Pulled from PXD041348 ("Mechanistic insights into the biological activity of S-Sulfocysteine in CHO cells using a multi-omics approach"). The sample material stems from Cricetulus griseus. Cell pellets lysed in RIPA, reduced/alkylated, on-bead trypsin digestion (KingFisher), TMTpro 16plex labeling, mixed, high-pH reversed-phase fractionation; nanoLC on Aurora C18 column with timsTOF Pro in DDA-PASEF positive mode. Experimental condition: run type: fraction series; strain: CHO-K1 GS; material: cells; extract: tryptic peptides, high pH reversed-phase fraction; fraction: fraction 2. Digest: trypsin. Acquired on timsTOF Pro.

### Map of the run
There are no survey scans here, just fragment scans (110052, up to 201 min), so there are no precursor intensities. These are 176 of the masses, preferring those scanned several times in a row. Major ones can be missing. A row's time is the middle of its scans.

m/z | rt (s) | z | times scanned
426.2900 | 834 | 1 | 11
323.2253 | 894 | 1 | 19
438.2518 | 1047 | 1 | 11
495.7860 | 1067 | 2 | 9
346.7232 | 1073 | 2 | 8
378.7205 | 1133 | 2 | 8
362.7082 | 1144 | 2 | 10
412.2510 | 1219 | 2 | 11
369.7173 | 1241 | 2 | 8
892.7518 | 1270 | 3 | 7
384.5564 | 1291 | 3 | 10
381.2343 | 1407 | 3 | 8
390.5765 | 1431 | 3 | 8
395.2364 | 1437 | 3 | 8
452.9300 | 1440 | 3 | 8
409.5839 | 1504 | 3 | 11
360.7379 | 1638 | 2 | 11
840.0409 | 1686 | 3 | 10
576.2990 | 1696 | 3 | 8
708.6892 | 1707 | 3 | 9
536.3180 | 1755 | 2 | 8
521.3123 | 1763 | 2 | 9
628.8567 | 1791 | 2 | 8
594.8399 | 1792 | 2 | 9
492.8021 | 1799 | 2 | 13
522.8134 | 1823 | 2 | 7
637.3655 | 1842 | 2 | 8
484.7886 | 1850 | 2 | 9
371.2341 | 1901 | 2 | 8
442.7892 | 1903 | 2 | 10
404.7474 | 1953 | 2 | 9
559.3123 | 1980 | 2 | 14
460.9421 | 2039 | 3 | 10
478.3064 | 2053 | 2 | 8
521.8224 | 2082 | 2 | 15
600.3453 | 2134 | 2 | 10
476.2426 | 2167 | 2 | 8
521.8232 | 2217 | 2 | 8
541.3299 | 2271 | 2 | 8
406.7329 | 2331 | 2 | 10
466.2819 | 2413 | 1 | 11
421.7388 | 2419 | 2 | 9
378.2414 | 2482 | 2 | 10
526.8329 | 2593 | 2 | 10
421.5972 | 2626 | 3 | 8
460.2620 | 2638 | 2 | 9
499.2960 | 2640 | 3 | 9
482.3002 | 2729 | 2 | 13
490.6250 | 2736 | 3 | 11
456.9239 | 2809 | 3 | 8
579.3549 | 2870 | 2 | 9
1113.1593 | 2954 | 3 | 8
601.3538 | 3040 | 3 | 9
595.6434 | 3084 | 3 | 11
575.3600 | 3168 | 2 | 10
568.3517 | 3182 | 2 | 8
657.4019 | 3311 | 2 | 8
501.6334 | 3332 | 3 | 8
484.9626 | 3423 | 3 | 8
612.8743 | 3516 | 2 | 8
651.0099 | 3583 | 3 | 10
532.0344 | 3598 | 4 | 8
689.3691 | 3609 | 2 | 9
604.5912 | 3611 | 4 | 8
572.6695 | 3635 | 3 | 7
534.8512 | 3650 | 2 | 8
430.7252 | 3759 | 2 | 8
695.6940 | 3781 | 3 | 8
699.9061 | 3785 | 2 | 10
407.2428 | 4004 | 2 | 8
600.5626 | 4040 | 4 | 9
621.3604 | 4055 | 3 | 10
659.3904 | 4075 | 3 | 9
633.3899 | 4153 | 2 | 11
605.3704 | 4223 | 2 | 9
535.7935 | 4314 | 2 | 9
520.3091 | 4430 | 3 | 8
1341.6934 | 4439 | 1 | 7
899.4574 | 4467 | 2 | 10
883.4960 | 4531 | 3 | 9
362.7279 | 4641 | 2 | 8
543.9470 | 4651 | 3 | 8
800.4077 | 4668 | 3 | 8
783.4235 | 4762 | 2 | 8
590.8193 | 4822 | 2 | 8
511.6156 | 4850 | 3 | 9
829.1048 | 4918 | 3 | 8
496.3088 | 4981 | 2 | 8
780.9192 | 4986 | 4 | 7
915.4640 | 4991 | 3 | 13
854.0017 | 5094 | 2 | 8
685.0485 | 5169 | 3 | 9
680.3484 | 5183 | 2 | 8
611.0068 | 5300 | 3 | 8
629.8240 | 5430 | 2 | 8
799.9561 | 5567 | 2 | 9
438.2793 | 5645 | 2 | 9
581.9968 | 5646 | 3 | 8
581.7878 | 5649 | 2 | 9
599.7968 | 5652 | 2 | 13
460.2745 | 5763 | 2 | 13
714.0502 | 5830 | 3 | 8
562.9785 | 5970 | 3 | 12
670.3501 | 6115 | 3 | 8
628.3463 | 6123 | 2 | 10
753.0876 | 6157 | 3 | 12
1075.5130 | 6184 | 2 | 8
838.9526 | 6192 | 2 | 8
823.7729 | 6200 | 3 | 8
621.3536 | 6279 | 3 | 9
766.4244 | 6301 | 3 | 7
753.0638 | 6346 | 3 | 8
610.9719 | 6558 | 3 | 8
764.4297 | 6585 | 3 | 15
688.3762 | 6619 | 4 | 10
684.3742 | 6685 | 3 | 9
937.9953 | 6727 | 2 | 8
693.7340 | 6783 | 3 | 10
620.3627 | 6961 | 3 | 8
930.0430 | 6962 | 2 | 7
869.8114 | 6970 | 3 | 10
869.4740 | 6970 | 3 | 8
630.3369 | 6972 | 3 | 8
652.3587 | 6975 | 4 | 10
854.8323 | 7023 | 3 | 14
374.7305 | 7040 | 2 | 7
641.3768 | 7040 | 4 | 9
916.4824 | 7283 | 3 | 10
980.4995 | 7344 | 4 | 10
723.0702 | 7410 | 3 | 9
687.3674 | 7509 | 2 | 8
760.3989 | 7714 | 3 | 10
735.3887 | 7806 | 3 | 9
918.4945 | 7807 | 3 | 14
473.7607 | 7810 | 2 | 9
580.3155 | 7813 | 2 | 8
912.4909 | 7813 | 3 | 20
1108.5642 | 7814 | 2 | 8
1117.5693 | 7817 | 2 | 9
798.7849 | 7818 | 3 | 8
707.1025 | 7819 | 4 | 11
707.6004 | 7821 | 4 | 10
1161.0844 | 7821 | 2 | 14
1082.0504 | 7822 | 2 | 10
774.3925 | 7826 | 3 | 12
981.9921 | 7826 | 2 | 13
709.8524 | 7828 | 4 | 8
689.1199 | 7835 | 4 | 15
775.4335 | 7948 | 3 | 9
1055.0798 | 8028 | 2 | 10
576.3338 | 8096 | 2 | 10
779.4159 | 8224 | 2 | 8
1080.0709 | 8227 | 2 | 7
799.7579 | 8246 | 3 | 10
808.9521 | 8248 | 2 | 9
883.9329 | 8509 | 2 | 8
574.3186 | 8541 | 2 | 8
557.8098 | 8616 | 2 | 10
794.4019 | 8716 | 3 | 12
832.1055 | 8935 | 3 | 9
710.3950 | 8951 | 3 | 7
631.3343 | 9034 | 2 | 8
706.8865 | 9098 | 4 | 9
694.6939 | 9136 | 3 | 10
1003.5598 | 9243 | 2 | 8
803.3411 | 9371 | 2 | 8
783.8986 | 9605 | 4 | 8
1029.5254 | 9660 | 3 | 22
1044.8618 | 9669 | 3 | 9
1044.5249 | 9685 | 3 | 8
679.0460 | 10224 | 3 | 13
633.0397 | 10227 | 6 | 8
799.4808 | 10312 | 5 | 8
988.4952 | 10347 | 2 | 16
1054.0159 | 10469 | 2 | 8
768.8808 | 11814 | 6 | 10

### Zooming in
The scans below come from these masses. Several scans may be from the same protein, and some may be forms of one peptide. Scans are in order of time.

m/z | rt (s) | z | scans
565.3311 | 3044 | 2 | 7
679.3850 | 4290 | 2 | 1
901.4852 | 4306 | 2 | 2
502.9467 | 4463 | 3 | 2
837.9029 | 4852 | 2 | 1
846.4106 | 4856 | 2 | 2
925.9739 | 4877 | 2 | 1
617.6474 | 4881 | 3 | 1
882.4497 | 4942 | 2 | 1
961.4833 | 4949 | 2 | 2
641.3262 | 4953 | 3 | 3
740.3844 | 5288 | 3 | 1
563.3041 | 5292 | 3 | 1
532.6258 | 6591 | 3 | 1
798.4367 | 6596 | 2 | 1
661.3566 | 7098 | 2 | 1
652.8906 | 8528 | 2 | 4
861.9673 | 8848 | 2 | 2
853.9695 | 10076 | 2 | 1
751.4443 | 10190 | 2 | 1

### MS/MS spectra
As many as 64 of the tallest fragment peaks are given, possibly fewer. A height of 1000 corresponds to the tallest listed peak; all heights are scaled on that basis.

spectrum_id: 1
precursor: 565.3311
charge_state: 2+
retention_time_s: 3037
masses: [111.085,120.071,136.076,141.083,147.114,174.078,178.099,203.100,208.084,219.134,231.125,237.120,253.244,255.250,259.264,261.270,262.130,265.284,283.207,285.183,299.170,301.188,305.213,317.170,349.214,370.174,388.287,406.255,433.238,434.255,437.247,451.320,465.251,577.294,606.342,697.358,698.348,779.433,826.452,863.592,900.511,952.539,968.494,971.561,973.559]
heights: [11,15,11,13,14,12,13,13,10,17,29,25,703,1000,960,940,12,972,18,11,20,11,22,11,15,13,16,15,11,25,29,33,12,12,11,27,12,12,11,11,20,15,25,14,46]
Match: unidentified

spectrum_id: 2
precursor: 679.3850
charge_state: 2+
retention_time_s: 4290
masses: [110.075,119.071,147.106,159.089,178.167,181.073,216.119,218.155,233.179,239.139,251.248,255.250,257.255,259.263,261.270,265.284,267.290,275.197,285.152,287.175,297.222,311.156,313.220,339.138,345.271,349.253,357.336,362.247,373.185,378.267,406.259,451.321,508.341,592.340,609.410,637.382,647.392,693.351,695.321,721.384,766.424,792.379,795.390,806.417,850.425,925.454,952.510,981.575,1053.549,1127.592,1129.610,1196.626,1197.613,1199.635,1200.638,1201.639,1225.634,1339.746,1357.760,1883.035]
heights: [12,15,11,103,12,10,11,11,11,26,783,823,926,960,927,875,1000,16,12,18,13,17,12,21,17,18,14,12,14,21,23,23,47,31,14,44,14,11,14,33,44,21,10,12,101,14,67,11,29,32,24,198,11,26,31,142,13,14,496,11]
Match: (tmtpro)-TAPM(ox)EGK(tmtpro) (low)
Fragment ions: a(1) = 378.267 | b(1) = 406.259 | y(1) = 451.321 | y(2) = 508.341 | y(3) = 637.382 | b(4) = 721.384 | b(5) = 850.425 | y(6) = 952.510 | precursor = 1357.760

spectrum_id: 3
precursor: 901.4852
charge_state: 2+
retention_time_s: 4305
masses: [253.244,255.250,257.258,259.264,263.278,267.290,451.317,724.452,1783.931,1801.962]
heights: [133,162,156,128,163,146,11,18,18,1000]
Match: (tmtpro)-AEC(cam)GIQDSSVK(tmtpro) (low)
Fragment ions: y(1) = 451.317 | y(4) = 724.452 | precursor = 1801.962

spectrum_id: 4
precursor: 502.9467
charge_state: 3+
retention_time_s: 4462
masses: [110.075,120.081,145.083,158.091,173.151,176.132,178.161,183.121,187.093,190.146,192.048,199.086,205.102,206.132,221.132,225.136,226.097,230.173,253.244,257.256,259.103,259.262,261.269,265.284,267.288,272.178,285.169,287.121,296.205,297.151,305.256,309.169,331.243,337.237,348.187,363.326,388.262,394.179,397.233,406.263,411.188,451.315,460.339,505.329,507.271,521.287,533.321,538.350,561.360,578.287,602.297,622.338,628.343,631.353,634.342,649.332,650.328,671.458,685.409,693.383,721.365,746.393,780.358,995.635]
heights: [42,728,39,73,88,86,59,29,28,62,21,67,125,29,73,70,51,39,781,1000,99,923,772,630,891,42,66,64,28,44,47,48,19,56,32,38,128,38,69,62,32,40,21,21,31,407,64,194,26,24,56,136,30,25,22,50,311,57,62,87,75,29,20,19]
Match: (tmtpro)-TDEATFSK(tmtpro) (very high)
Fragment ions: immonium F = 120.081 | b(1) = 406.263 | y(1) = 451.315 | b(2) = 521.287 | y(2) = 538.350 | a(3) = 622.338 | b(3) = 650.328 | b(4) = 721.365

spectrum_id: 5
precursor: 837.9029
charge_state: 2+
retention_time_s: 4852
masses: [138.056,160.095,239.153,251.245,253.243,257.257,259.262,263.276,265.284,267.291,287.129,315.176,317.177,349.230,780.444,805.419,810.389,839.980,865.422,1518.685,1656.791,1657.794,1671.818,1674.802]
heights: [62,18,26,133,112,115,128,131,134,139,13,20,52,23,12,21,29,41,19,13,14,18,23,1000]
Match: (tmtpro)-STQEDWQSFSR (low)
Fragment ions: y(6) = 810.389 | b(5) = 865.422 | precursor = 1674.802

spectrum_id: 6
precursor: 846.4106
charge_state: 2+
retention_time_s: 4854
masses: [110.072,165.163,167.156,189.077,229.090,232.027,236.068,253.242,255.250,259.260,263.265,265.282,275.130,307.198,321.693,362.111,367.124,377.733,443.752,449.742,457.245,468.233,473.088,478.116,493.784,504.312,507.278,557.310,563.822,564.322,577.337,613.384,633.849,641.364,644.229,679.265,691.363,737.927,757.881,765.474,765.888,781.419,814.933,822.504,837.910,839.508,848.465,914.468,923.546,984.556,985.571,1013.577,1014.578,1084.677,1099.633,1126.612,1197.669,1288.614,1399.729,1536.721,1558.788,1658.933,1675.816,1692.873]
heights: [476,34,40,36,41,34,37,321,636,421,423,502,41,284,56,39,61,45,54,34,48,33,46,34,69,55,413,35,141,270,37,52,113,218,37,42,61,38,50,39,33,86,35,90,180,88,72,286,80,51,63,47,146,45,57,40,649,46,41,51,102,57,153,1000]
Match: (tmtpro)-QAHLC(cam)VLASNC(cam)D (very high)
Fragment ions: immonium H = 110.072 | int(SNC(cam)) = 362.111 | y(4)-17 = 478.116 | b(2) = 504.312 | b(6)^2 = 507.278 | b(7)^2 = 563.822 | a(3) = 613.384 | b(9)-18^2 = 633.849 | b(3) = 641.364 | y(6) = 679.265 | b(10)-17^2 = 691.363 | precursor-17^2 = 837.910 | b(5) = 914.468 | b(8) = 1197.669 | b(11) = 1558.788

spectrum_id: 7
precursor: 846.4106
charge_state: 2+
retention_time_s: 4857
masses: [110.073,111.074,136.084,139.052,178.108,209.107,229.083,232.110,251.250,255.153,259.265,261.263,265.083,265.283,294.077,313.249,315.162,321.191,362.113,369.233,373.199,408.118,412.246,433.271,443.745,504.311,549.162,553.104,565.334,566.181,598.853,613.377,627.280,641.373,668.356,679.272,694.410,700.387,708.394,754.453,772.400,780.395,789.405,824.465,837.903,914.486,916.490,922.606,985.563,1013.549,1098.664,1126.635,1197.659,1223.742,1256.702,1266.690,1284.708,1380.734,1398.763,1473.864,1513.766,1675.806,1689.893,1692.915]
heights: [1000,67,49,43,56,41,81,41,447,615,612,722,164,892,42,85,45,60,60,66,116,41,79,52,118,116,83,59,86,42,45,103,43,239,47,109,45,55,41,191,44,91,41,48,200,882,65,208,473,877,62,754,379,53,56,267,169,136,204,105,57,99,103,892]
The same precursor as scan 6 and at about the same time. Recurring here: that scan's b(2), b(3), b(5), b(8) and y(6).
Match: (tmtpro)-QAHLC(cam)VLASNC(cam)D (very high)
Fragment ions: immonium H = 110.073 | y(2) = 294.077 | int(SNC(cam)) = 362.113 | y(3) = 408.118 | b(1) = 433.271 | b(2) = 504.311 | y(5)-17 = 549.162 | y(5) = 566.181 | a(3) = 613.377 | b(3) = 641.373 | y(6) = 679.272 | b(4) = 754.453 | precursor-17^2 = 837.903 | b(5) = 914.486 | a(6) = 985.563 | b(6) = 1013.549 | b(7) = 1126.635 | b(8) = 1197.659 | b(9)-18 = 1266.690 | b(9) = 1284.708 | b(10)-18 = 1380.734 | b(10) = 1398.763

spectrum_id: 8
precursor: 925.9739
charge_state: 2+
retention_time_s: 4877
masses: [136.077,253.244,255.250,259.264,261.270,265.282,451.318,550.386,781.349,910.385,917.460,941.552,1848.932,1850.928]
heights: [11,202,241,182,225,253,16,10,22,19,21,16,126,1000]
Match: (tmtpro)-SNC(cam)DEPMYVK(tmtpro) (high)
Fragment ions: immonium Y = 136.077 | y(1) = 451.318 | y(2) = 550.386 | b(4) = 781.349 | b(5) = 910.385 | precursor = 1850.928

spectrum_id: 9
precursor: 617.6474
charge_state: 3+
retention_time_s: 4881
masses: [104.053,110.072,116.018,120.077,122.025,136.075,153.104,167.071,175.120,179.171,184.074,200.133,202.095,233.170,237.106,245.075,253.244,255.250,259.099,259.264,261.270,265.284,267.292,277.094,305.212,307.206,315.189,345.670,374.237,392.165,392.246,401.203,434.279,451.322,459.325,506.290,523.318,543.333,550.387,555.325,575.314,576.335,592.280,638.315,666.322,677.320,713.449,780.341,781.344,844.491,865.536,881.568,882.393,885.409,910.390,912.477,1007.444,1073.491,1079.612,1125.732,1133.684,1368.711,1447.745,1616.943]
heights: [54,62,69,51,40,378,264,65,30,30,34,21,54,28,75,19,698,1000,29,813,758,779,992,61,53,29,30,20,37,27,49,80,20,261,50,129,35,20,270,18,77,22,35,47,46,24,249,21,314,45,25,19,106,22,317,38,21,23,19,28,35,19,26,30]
The same neutral mass as scan 8, in a different charge state and at about the same time. Recurring here: scan 8's b(4), b(5), y(1) and y(2).
Match: (tmtpro)-SNC(cam)DEPMYVK(tmtpro) (very high)
Fragment ions: immonium M = 104.053 | immonium Y = 136.075 | whole tag = 305.212 | int(PMY) = 392.165 | b(1) = 392.246 | y(1) = 451.322 | b(2) = 506.290 | y(2) = 550.387 | b(3) = 666.322 | y(3) = 713.449 | b(4) = 781.344 | y(4) = 844.491 | a(5) = 882.393 | b(5) = 910.390 | b(6) = 1007.444

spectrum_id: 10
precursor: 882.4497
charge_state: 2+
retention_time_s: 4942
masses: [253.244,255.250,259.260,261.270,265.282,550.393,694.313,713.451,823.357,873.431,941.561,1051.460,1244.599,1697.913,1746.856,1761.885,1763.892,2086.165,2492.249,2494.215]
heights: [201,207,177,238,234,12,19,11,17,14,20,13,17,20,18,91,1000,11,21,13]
Against scan 9, this peptide measures about 87.04 Da lighter. Shared peaks include scan 9's y(2) and y(3). Shifted by that mass: scan 9's b(4) to 694.313 (b(3) here), b(5) to 823.357 (b(4) here).
Match: (tmtpro)-NC(cam)DEPMYVK(tmtpro) (moderate)
Fragment ions: y(2) = 550.393 | b(3) = 694.313 | y(3) = 713.451 | b(4) = 823.357 | precursor-18^2 = 873.431 | y(5) = 941.561 | b(6) = 1051.460 | precursor = 1763.892

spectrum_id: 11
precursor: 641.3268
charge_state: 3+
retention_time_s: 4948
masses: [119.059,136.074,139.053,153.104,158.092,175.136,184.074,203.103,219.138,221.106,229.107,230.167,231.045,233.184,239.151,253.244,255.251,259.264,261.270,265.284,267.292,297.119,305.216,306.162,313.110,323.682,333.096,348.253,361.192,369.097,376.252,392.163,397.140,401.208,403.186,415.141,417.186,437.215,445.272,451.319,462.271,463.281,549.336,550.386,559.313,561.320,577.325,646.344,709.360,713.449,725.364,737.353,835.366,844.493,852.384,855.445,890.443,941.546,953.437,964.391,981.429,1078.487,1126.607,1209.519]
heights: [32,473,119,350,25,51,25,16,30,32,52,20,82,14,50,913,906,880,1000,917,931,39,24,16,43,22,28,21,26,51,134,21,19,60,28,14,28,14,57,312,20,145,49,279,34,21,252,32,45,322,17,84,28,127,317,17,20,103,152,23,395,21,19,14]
Relative to scan 8, this peptide measures about 71.03 Da heavier. Recurring here: that scan's y(1) and y(2). Moved by the same mass: that scan's b(4) to 852.384 (b(5) here), b(5) to 981.429 (b(6) here).
Match: (tmtpro)-ASNC(cam)DEPMYVK(tmtpro) (very high)
Fragment ions: immonium Y = 136.074 | whole tag = 305.216 | a(1) = 348.253 | b(1) = 376.252 | int(PMY) = 392.163 | b(2)-18 = 445.272 | y(1) = 451.319 | b(2) = 463.281 | a(3) = 549.336 | y(2) = 550.386 | b(3)-18 = 559.313 | b(3) = 577.325 | a(4) = 709.360 | y(3) = 713.449 | b(4) = 737.353 | b(5)-17 = 835.366 | y(4) = 844.493 | b(5) = 852.384 | y(5) = 941.546 | a(6) = 953.437 | b(6)-17 = 964.391 | b(6) = 981.429 | b(7) = 1078.487 | b(8) = 1209.519

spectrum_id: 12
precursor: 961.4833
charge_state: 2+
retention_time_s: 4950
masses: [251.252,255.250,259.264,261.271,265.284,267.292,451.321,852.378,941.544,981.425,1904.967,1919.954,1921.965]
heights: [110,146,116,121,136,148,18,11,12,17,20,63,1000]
The same neutral mass as scan 11, in a different charge state and at about the same time. Recurring here: scan 11's b(5), b(6), y(1) and y(5).
Match: (tmtpro)-ASNC(cam)DEPMYVK(tmtpro) (high)
Fragment ions: y(1) = 451.321 | b(5) = 852.378 | y(5) = 941.544 | b(6) = 981.425 | precursor = 1921.965

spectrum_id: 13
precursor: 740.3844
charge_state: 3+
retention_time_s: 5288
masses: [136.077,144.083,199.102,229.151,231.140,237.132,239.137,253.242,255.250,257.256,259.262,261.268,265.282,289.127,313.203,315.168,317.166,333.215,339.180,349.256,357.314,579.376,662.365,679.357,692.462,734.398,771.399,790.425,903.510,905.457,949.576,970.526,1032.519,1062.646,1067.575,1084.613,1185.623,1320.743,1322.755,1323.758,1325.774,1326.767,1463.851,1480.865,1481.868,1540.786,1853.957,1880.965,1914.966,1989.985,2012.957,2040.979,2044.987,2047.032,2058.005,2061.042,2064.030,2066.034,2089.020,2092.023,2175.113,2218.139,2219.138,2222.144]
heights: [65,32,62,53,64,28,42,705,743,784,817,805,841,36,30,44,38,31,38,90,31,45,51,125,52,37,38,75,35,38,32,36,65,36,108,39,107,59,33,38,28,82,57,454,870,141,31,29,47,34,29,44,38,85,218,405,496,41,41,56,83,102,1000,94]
Match: (tmtpro)-SASEPEETPPRPWLYR (high)
Fragment ions: immonium Y = 136.077 | b(4) = 679.357 | y(5) = 734.398 | b(6) = 905.457 | y(7)-17 = 970.526 | y(8)-17 = 1067.575 | y(8) = 1084.613 | y(12) = 1540.786 | precursor = 2219.138

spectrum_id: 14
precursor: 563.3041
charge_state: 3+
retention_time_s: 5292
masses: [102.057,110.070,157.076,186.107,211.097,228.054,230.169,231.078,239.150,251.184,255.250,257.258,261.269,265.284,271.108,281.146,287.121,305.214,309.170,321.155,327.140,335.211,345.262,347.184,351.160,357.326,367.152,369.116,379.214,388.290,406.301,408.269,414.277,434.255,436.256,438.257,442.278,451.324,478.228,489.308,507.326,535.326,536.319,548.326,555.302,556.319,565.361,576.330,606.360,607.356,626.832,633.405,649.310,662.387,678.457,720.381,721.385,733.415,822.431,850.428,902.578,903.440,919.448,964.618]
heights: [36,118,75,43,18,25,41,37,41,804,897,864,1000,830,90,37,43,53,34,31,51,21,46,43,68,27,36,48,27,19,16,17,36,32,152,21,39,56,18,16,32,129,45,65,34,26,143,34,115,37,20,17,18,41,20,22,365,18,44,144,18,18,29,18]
Match: (tmtpro)-MVADEC(cam)LNK(tmtpro) (very high)
Fragment ions: whole tag = 305.214 | b(1) = 436.256 | y(1) = 451.324 | a(2) = 507.326 | b(2) = 535.326 | y(2)-17 = 548.326 | y(2) = 565.361 | b(3) = 606.360 | y(8)^2 = 626.832 | y(3) = 678.457 | b(4) = 721.385 | b(5) = 850.428

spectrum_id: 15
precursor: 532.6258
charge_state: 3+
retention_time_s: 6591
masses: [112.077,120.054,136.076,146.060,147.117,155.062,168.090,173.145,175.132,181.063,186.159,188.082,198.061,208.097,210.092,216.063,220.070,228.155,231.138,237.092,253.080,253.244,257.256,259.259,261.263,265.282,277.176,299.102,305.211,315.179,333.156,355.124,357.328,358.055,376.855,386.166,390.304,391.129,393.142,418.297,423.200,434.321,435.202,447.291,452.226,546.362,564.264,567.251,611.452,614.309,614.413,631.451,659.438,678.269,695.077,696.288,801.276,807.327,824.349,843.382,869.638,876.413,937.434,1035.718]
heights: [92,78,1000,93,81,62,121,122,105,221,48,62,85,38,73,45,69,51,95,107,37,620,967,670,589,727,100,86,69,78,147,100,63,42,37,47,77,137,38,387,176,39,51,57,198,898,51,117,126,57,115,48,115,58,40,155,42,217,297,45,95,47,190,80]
Match: (tmtpro)-LQLLQEDYNR (very high)
Fragment ions: immonium Y = 136.076 | whole tag = 305.211 | a(1) = 390.304 | int(DYN) = 393.142 | b(1) = 418.297 | y(3)-17 = 435.202 | y(3) = 452.226 | y(4) = 567.251 | a(3) = 631.451 | b(3) = 659.438 | y(5) = 696.288 | y(6)-17 = 807.327 | y(6) = 824.349 | y(7) = 937.434

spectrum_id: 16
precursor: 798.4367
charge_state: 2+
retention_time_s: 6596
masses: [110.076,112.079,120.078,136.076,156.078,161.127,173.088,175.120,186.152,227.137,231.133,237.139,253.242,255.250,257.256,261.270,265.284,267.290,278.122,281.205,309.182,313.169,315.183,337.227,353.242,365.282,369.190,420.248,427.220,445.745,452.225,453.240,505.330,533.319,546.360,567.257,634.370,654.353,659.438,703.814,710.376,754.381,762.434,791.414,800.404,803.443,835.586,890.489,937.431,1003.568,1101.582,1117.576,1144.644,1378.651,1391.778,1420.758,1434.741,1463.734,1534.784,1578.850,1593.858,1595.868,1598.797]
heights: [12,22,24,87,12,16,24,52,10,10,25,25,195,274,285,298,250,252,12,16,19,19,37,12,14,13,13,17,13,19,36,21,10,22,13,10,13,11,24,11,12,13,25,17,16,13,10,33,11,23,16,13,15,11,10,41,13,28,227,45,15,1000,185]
Same neutral mass as scan 15, at another charge and at about the same time. The peaks in common include that scan's b(3), y(3), y(4) and y(7).
Match: (tmtpro)-LQLLQEDYNR (high)
Fragment ions: immonium Y = 136.076 | y(1) = 175.120 | y(3) = 452.225 | b(2) = 546.360 | y(4) = 567.257 | b(3) = 659.438 | y(7) = 937.431 | b(7) = 1144.644 | precursor = 1595.868

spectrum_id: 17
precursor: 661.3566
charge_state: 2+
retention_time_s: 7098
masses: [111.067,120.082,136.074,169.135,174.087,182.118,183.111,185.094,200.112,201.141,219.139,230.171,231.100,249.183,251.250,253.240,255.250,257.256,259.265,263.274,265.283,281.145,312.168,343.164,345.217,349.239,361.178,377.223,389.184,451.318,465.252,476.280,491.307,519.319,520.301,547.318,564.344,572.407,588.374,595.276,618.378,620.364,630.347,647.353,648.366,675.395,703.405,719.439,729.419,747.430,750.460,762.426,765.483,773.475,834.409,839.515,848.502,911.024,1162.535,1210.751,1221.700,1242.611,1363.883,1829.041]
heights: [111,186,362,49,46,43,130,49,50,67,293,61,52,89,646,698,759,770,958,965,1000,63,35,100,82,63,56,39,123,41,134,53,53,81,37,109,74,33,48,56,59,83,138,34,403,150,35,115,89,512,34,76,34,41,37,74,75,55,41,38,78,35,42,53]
Match: unassigned

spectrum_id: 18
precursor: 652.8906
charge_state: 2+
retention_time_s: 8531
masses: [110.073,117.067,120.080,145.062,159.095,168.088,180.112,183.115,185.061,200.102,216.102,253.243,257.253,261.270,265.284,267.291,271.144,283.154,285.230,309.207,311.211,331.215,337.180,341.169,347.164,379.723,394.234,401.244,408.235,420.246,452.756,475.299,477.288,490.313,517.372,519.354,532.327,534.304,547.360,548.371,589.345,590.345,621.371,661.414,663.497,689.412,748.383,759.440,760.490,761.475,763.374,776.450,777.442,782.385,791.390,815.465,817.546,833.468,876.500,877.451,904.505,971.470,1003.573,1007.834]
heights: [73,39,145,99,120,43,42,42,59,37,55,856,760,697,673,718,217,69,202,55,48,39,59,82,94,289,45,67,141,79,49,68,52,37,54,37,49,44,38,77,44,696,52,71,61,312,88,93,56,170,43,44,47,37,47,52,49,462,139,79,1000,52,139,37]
Match: no peptide assigned

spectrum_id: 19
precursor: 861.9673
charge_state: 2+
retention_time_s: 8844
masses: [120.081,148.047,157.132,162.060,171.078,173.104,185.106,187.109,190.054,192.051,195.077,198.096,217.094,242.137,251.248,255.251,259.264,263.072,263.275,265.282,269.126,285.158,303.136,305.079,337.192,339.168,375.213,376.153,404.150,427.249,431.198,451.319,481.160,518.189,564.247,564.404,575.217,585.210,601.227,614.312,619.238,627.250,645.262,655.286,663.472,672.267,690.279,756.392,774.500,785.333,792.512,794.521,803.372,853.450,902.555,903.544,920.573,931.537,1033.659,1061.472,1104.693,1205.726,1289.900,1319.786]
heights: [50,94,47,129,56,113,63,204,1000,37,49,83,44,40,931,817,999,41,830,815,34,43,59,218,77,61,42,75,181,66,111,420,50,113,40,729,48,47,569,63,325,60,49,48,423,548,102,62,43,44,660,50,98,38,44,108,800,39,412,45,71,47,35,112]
Match: (ac)-M(ox)DVNTALQEVLK(tmtpro) (very high)
Fragment ions: a(1) = 162.060 | b(1) = 190.054 | b(2) = 305.079 | a(3) = 376.153 | b(3) = 404.150 | y(1) = 451.319 | b(4) = 518.189 | y(2) = 564.404 | b(5)-18 = 601.227 | b(5) = 619.238 | y(3) = 663.472 | b(6)-18 = 672.267 | b(6) = 690.279 | y(4)-18 = 774.500 | y(4) = 792.512 | b(7) = 803.372 | precursor-17^2 = 853.450 | y(5)-18 = 902.555 | y(5)-17 = 903.544 | y(5) = 920.573 | y(6) = 1033.659 | y(7) = 1104.693 | y(8) = 1205.726 | y(9) = 1319.786

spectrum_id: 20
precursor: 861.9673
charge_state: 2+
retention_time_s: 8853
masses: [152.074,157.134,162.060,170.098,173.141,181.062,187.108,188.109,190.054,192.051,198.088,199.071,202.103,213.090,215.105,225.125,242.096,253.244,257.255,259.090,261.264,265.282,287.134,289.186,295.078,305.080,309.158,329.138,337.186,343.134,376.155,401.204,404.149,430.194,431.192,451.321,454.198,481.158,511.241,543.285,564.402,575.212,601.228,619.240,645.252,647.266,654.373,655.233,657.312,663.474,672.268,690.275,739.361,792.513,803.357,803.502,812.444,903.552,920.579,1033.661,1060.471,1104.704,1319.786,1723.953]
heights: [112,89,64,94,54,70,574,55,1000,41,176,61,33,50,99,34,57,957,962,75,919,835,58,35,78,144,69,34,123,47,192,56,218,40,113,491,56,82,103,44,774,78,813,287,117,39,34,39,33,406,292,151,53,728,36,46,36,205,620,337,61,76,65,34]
Same precursor as scan 19 and at about the same time. The peaks in common include that scan's y(1), y(2), y(3), y(4), y(5), y(6), y(7) and y(9).
Match: (ac)-M(ox)DVNTALQEVLK(tmtpro) (very high)
Fragment ions: a(1) = 162.060 | int(DV-28) = 187.108 | int(DV-28) M+1 = 188.109 | b(1) = 190.054 | int(DV) = 215.105 | int(NTA) = 287.134 | b(2) = 305.080 | a(3) = 376.155 | b(3) = 404.149 | int(DVNT) = 430.194 | y(1) = 451.321 | y(2) = 564.402 | b(5)-18 = 601.228 | b(5) = 619.240 | y(3) = 663.474 | b(6)-18 = 672.268 | b(6) = 690.275 | b(7)-64 = 739.361 | y(4) = 792.513 | b(7) = 803.357 | y(5)-17 = 903.552 | y(5) = 920.579 | y(6) = 1033.661 | b(9) = 1060.471 | y(7) = 1104.704 | y(9) = 1319.786

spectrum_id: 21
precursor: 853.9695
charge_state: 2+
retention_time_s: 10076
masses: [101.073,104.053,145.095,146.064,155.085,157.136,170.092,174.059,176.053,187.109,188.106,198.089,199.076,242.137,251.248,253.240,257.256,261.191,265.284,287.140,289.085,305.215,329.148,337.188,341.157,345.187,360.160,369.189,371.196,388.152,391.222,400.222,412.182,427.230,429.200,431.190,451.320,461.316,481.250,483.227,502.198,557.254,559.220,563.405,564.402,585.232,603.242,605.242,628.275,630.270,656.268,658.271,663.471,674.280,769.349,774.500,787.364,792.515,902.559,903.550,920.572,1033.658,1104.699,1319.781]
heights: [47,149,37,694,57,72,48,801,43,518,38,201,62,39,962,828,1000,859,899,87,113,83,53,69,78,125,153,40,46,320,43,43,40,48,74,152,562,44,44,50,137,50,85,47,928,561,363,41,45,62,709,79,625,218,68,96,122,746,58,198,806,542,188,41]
Compared with scan 19, this peptide measures about 16.00 Da lighter. The peaks in common include that scan's y(1), y(2), y(3), y(4), y(5), y(6), y(7) and y(9). Shifted by that mass: that scan's b(1) to 174.059, b(2) to 289.085, b(3) to 388.152, b(4) to 502.198, b(5) to 603.242.
Match: (ac)-MDVNTALQEVLK(tmtpro) (very high)
Fragment ions: immonium M = 104.053 | a(1) = 146.064 | b(1) = 174.059 | b(2) = 289.085 | whole tag = 305.215 | a(3) = 360.160 | b(3) = 388.152 | y(1) = 451.320 | b(4) = 502.198 | y(2) = 564.402 | b(5)-18 = 585.232 | b(5) = 603.242 | b(6)-18 = 656.268 | y(3) = 663.471 | b(6) = 674.280 | b(7)-18 = 769.349 | y(4)-18 = 774.500 | b(7) = 787.364 | y(4) = 792.515 | y(5)-18 = 902.559 | y(5)-17 = 903.550 | y(5) = 920.572 | y(6) = 1033.658 | y(7) = 1104.699 | y(9) = 1319.781

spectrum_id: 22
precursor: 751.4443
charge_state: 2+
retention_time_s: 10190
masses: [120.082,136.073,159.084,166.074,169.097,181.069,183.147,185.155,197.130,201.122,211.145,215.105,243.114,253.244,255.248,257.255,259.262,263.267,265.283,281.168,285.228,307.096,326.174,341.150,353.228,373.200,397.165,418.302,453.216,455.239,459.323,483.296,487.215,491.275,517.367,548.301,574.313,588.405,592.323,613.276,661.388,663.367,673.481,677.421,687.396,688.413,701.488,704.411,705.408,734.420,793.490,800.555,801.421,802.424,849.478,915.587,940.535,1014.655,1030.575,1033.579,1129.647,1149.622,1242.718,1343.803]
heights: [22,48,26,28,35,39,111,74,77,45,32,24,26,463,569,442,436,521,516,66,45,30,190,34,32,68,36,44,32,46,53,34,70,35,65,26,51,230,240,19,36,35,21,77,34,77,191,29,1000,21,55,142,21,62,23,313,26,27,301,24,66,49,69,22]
Match: (tmtpro)-GETIPLDVLQI (high)
Fragment ions: b(2) = 491.275 | b(3)-18 = 574.313 | b(3) = 592.323 | b(4)-18 = 687.396 | b(4) = 705.408 | b(7) = 1030.575 | b(8) = 1129.647 | b(9) = 1242.718

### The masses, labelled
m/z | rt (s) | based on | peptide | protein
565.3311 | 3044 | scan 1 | not assigned | -
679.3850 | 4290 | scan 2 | (tmtpro)-TAPM(ox)EGK(tmtpro) (only a guess) | Dag1, if the peptide is right
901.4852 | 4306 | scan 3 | (tmtpro)-AEC(cam)GIQDSSVK(tmtpro) (uncertain) | Rho guanine nucleotide exchange factor 12 (A0A061I7K2), if the peptide is right
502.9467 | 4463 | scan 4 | (tmtpro)-TDEATFSK(tmtpro) | Agk
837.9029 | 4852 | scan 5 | (tmtpro)-STQEDWQSFSR (uncertain) | Rho guanine nucleotide exchange factor 12 (A0A061I7K2), if the peptide is right
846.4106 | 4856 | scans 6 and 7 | (tmtpro)-QAHLC(cam)VLASNC(cam)D | Rps12
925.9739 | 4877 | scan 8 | (tmtpro)-SNC(cam)DEPMYVK(tmtpro) | Rps12
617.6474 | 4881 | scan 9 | (tmtpro)-SNC(cam)DEPMYVK(tmtpro) | Rps12
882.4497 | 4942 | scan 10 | (tmtpro)-NC(cam)DEPMYVK(tmtpro) (uncertain) | Rps12, if the peptide is right
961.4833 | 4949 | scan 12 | (tmtpro)-ASNC(cam)DEPMYVK(tmtpro) | Rps12
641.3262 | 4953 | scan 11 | (tmtpro)-ASNC(cam)DEPMYVK(tmtpro) | Rps12
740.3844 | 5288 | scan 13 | (tmtpro)-SASEPEETPPRPWLYR | Agk
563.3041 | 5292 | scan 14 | (tmtpro)-MVADEC(cam)LNK(tmtpro) | Huntingtin (G3GWA8)
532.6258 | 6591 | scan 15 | (tmtpro)-LQLLQEDYNR | Rho guanine nucleotide exchange factor 12 (A0A061I7K2)
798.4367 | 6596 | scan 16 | (tmtpro)-LQLLQEDYNR | Rho guanine nucleotide exchange factor 12 (A0A061I7K2)
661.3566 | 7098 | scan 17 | not assigned | -
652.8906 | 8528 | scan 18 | not assigned | -
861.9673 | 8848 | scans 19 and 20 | (ac)-M(ox)DVNTALQEVLK(tmtpro) | Rps12
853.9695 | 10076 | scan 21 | (ac)-MDVNTALQEVLK(tmtpro) | Rps12
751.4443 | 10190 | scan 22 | (tmtpro)-GETIPLDVLQI | Agk

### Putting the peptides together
- Scans 4, 13 and 22: 3 peptides of Acylglycerol kinase, mitochondrial (Agk, G3HGK7). These scans cover residues 139-146, 185-195 and 261-276 of its 421 residues.
- Scans 6, 7, 8, 9, 11, 12, 19, 20 and 21: 4 peptides of 40S ribosomal protein S12 (Rps12, A0A061IHI0). These scans cover residues 12-23 and 46-63 of its 132 residues. Scan 10 may belong here too.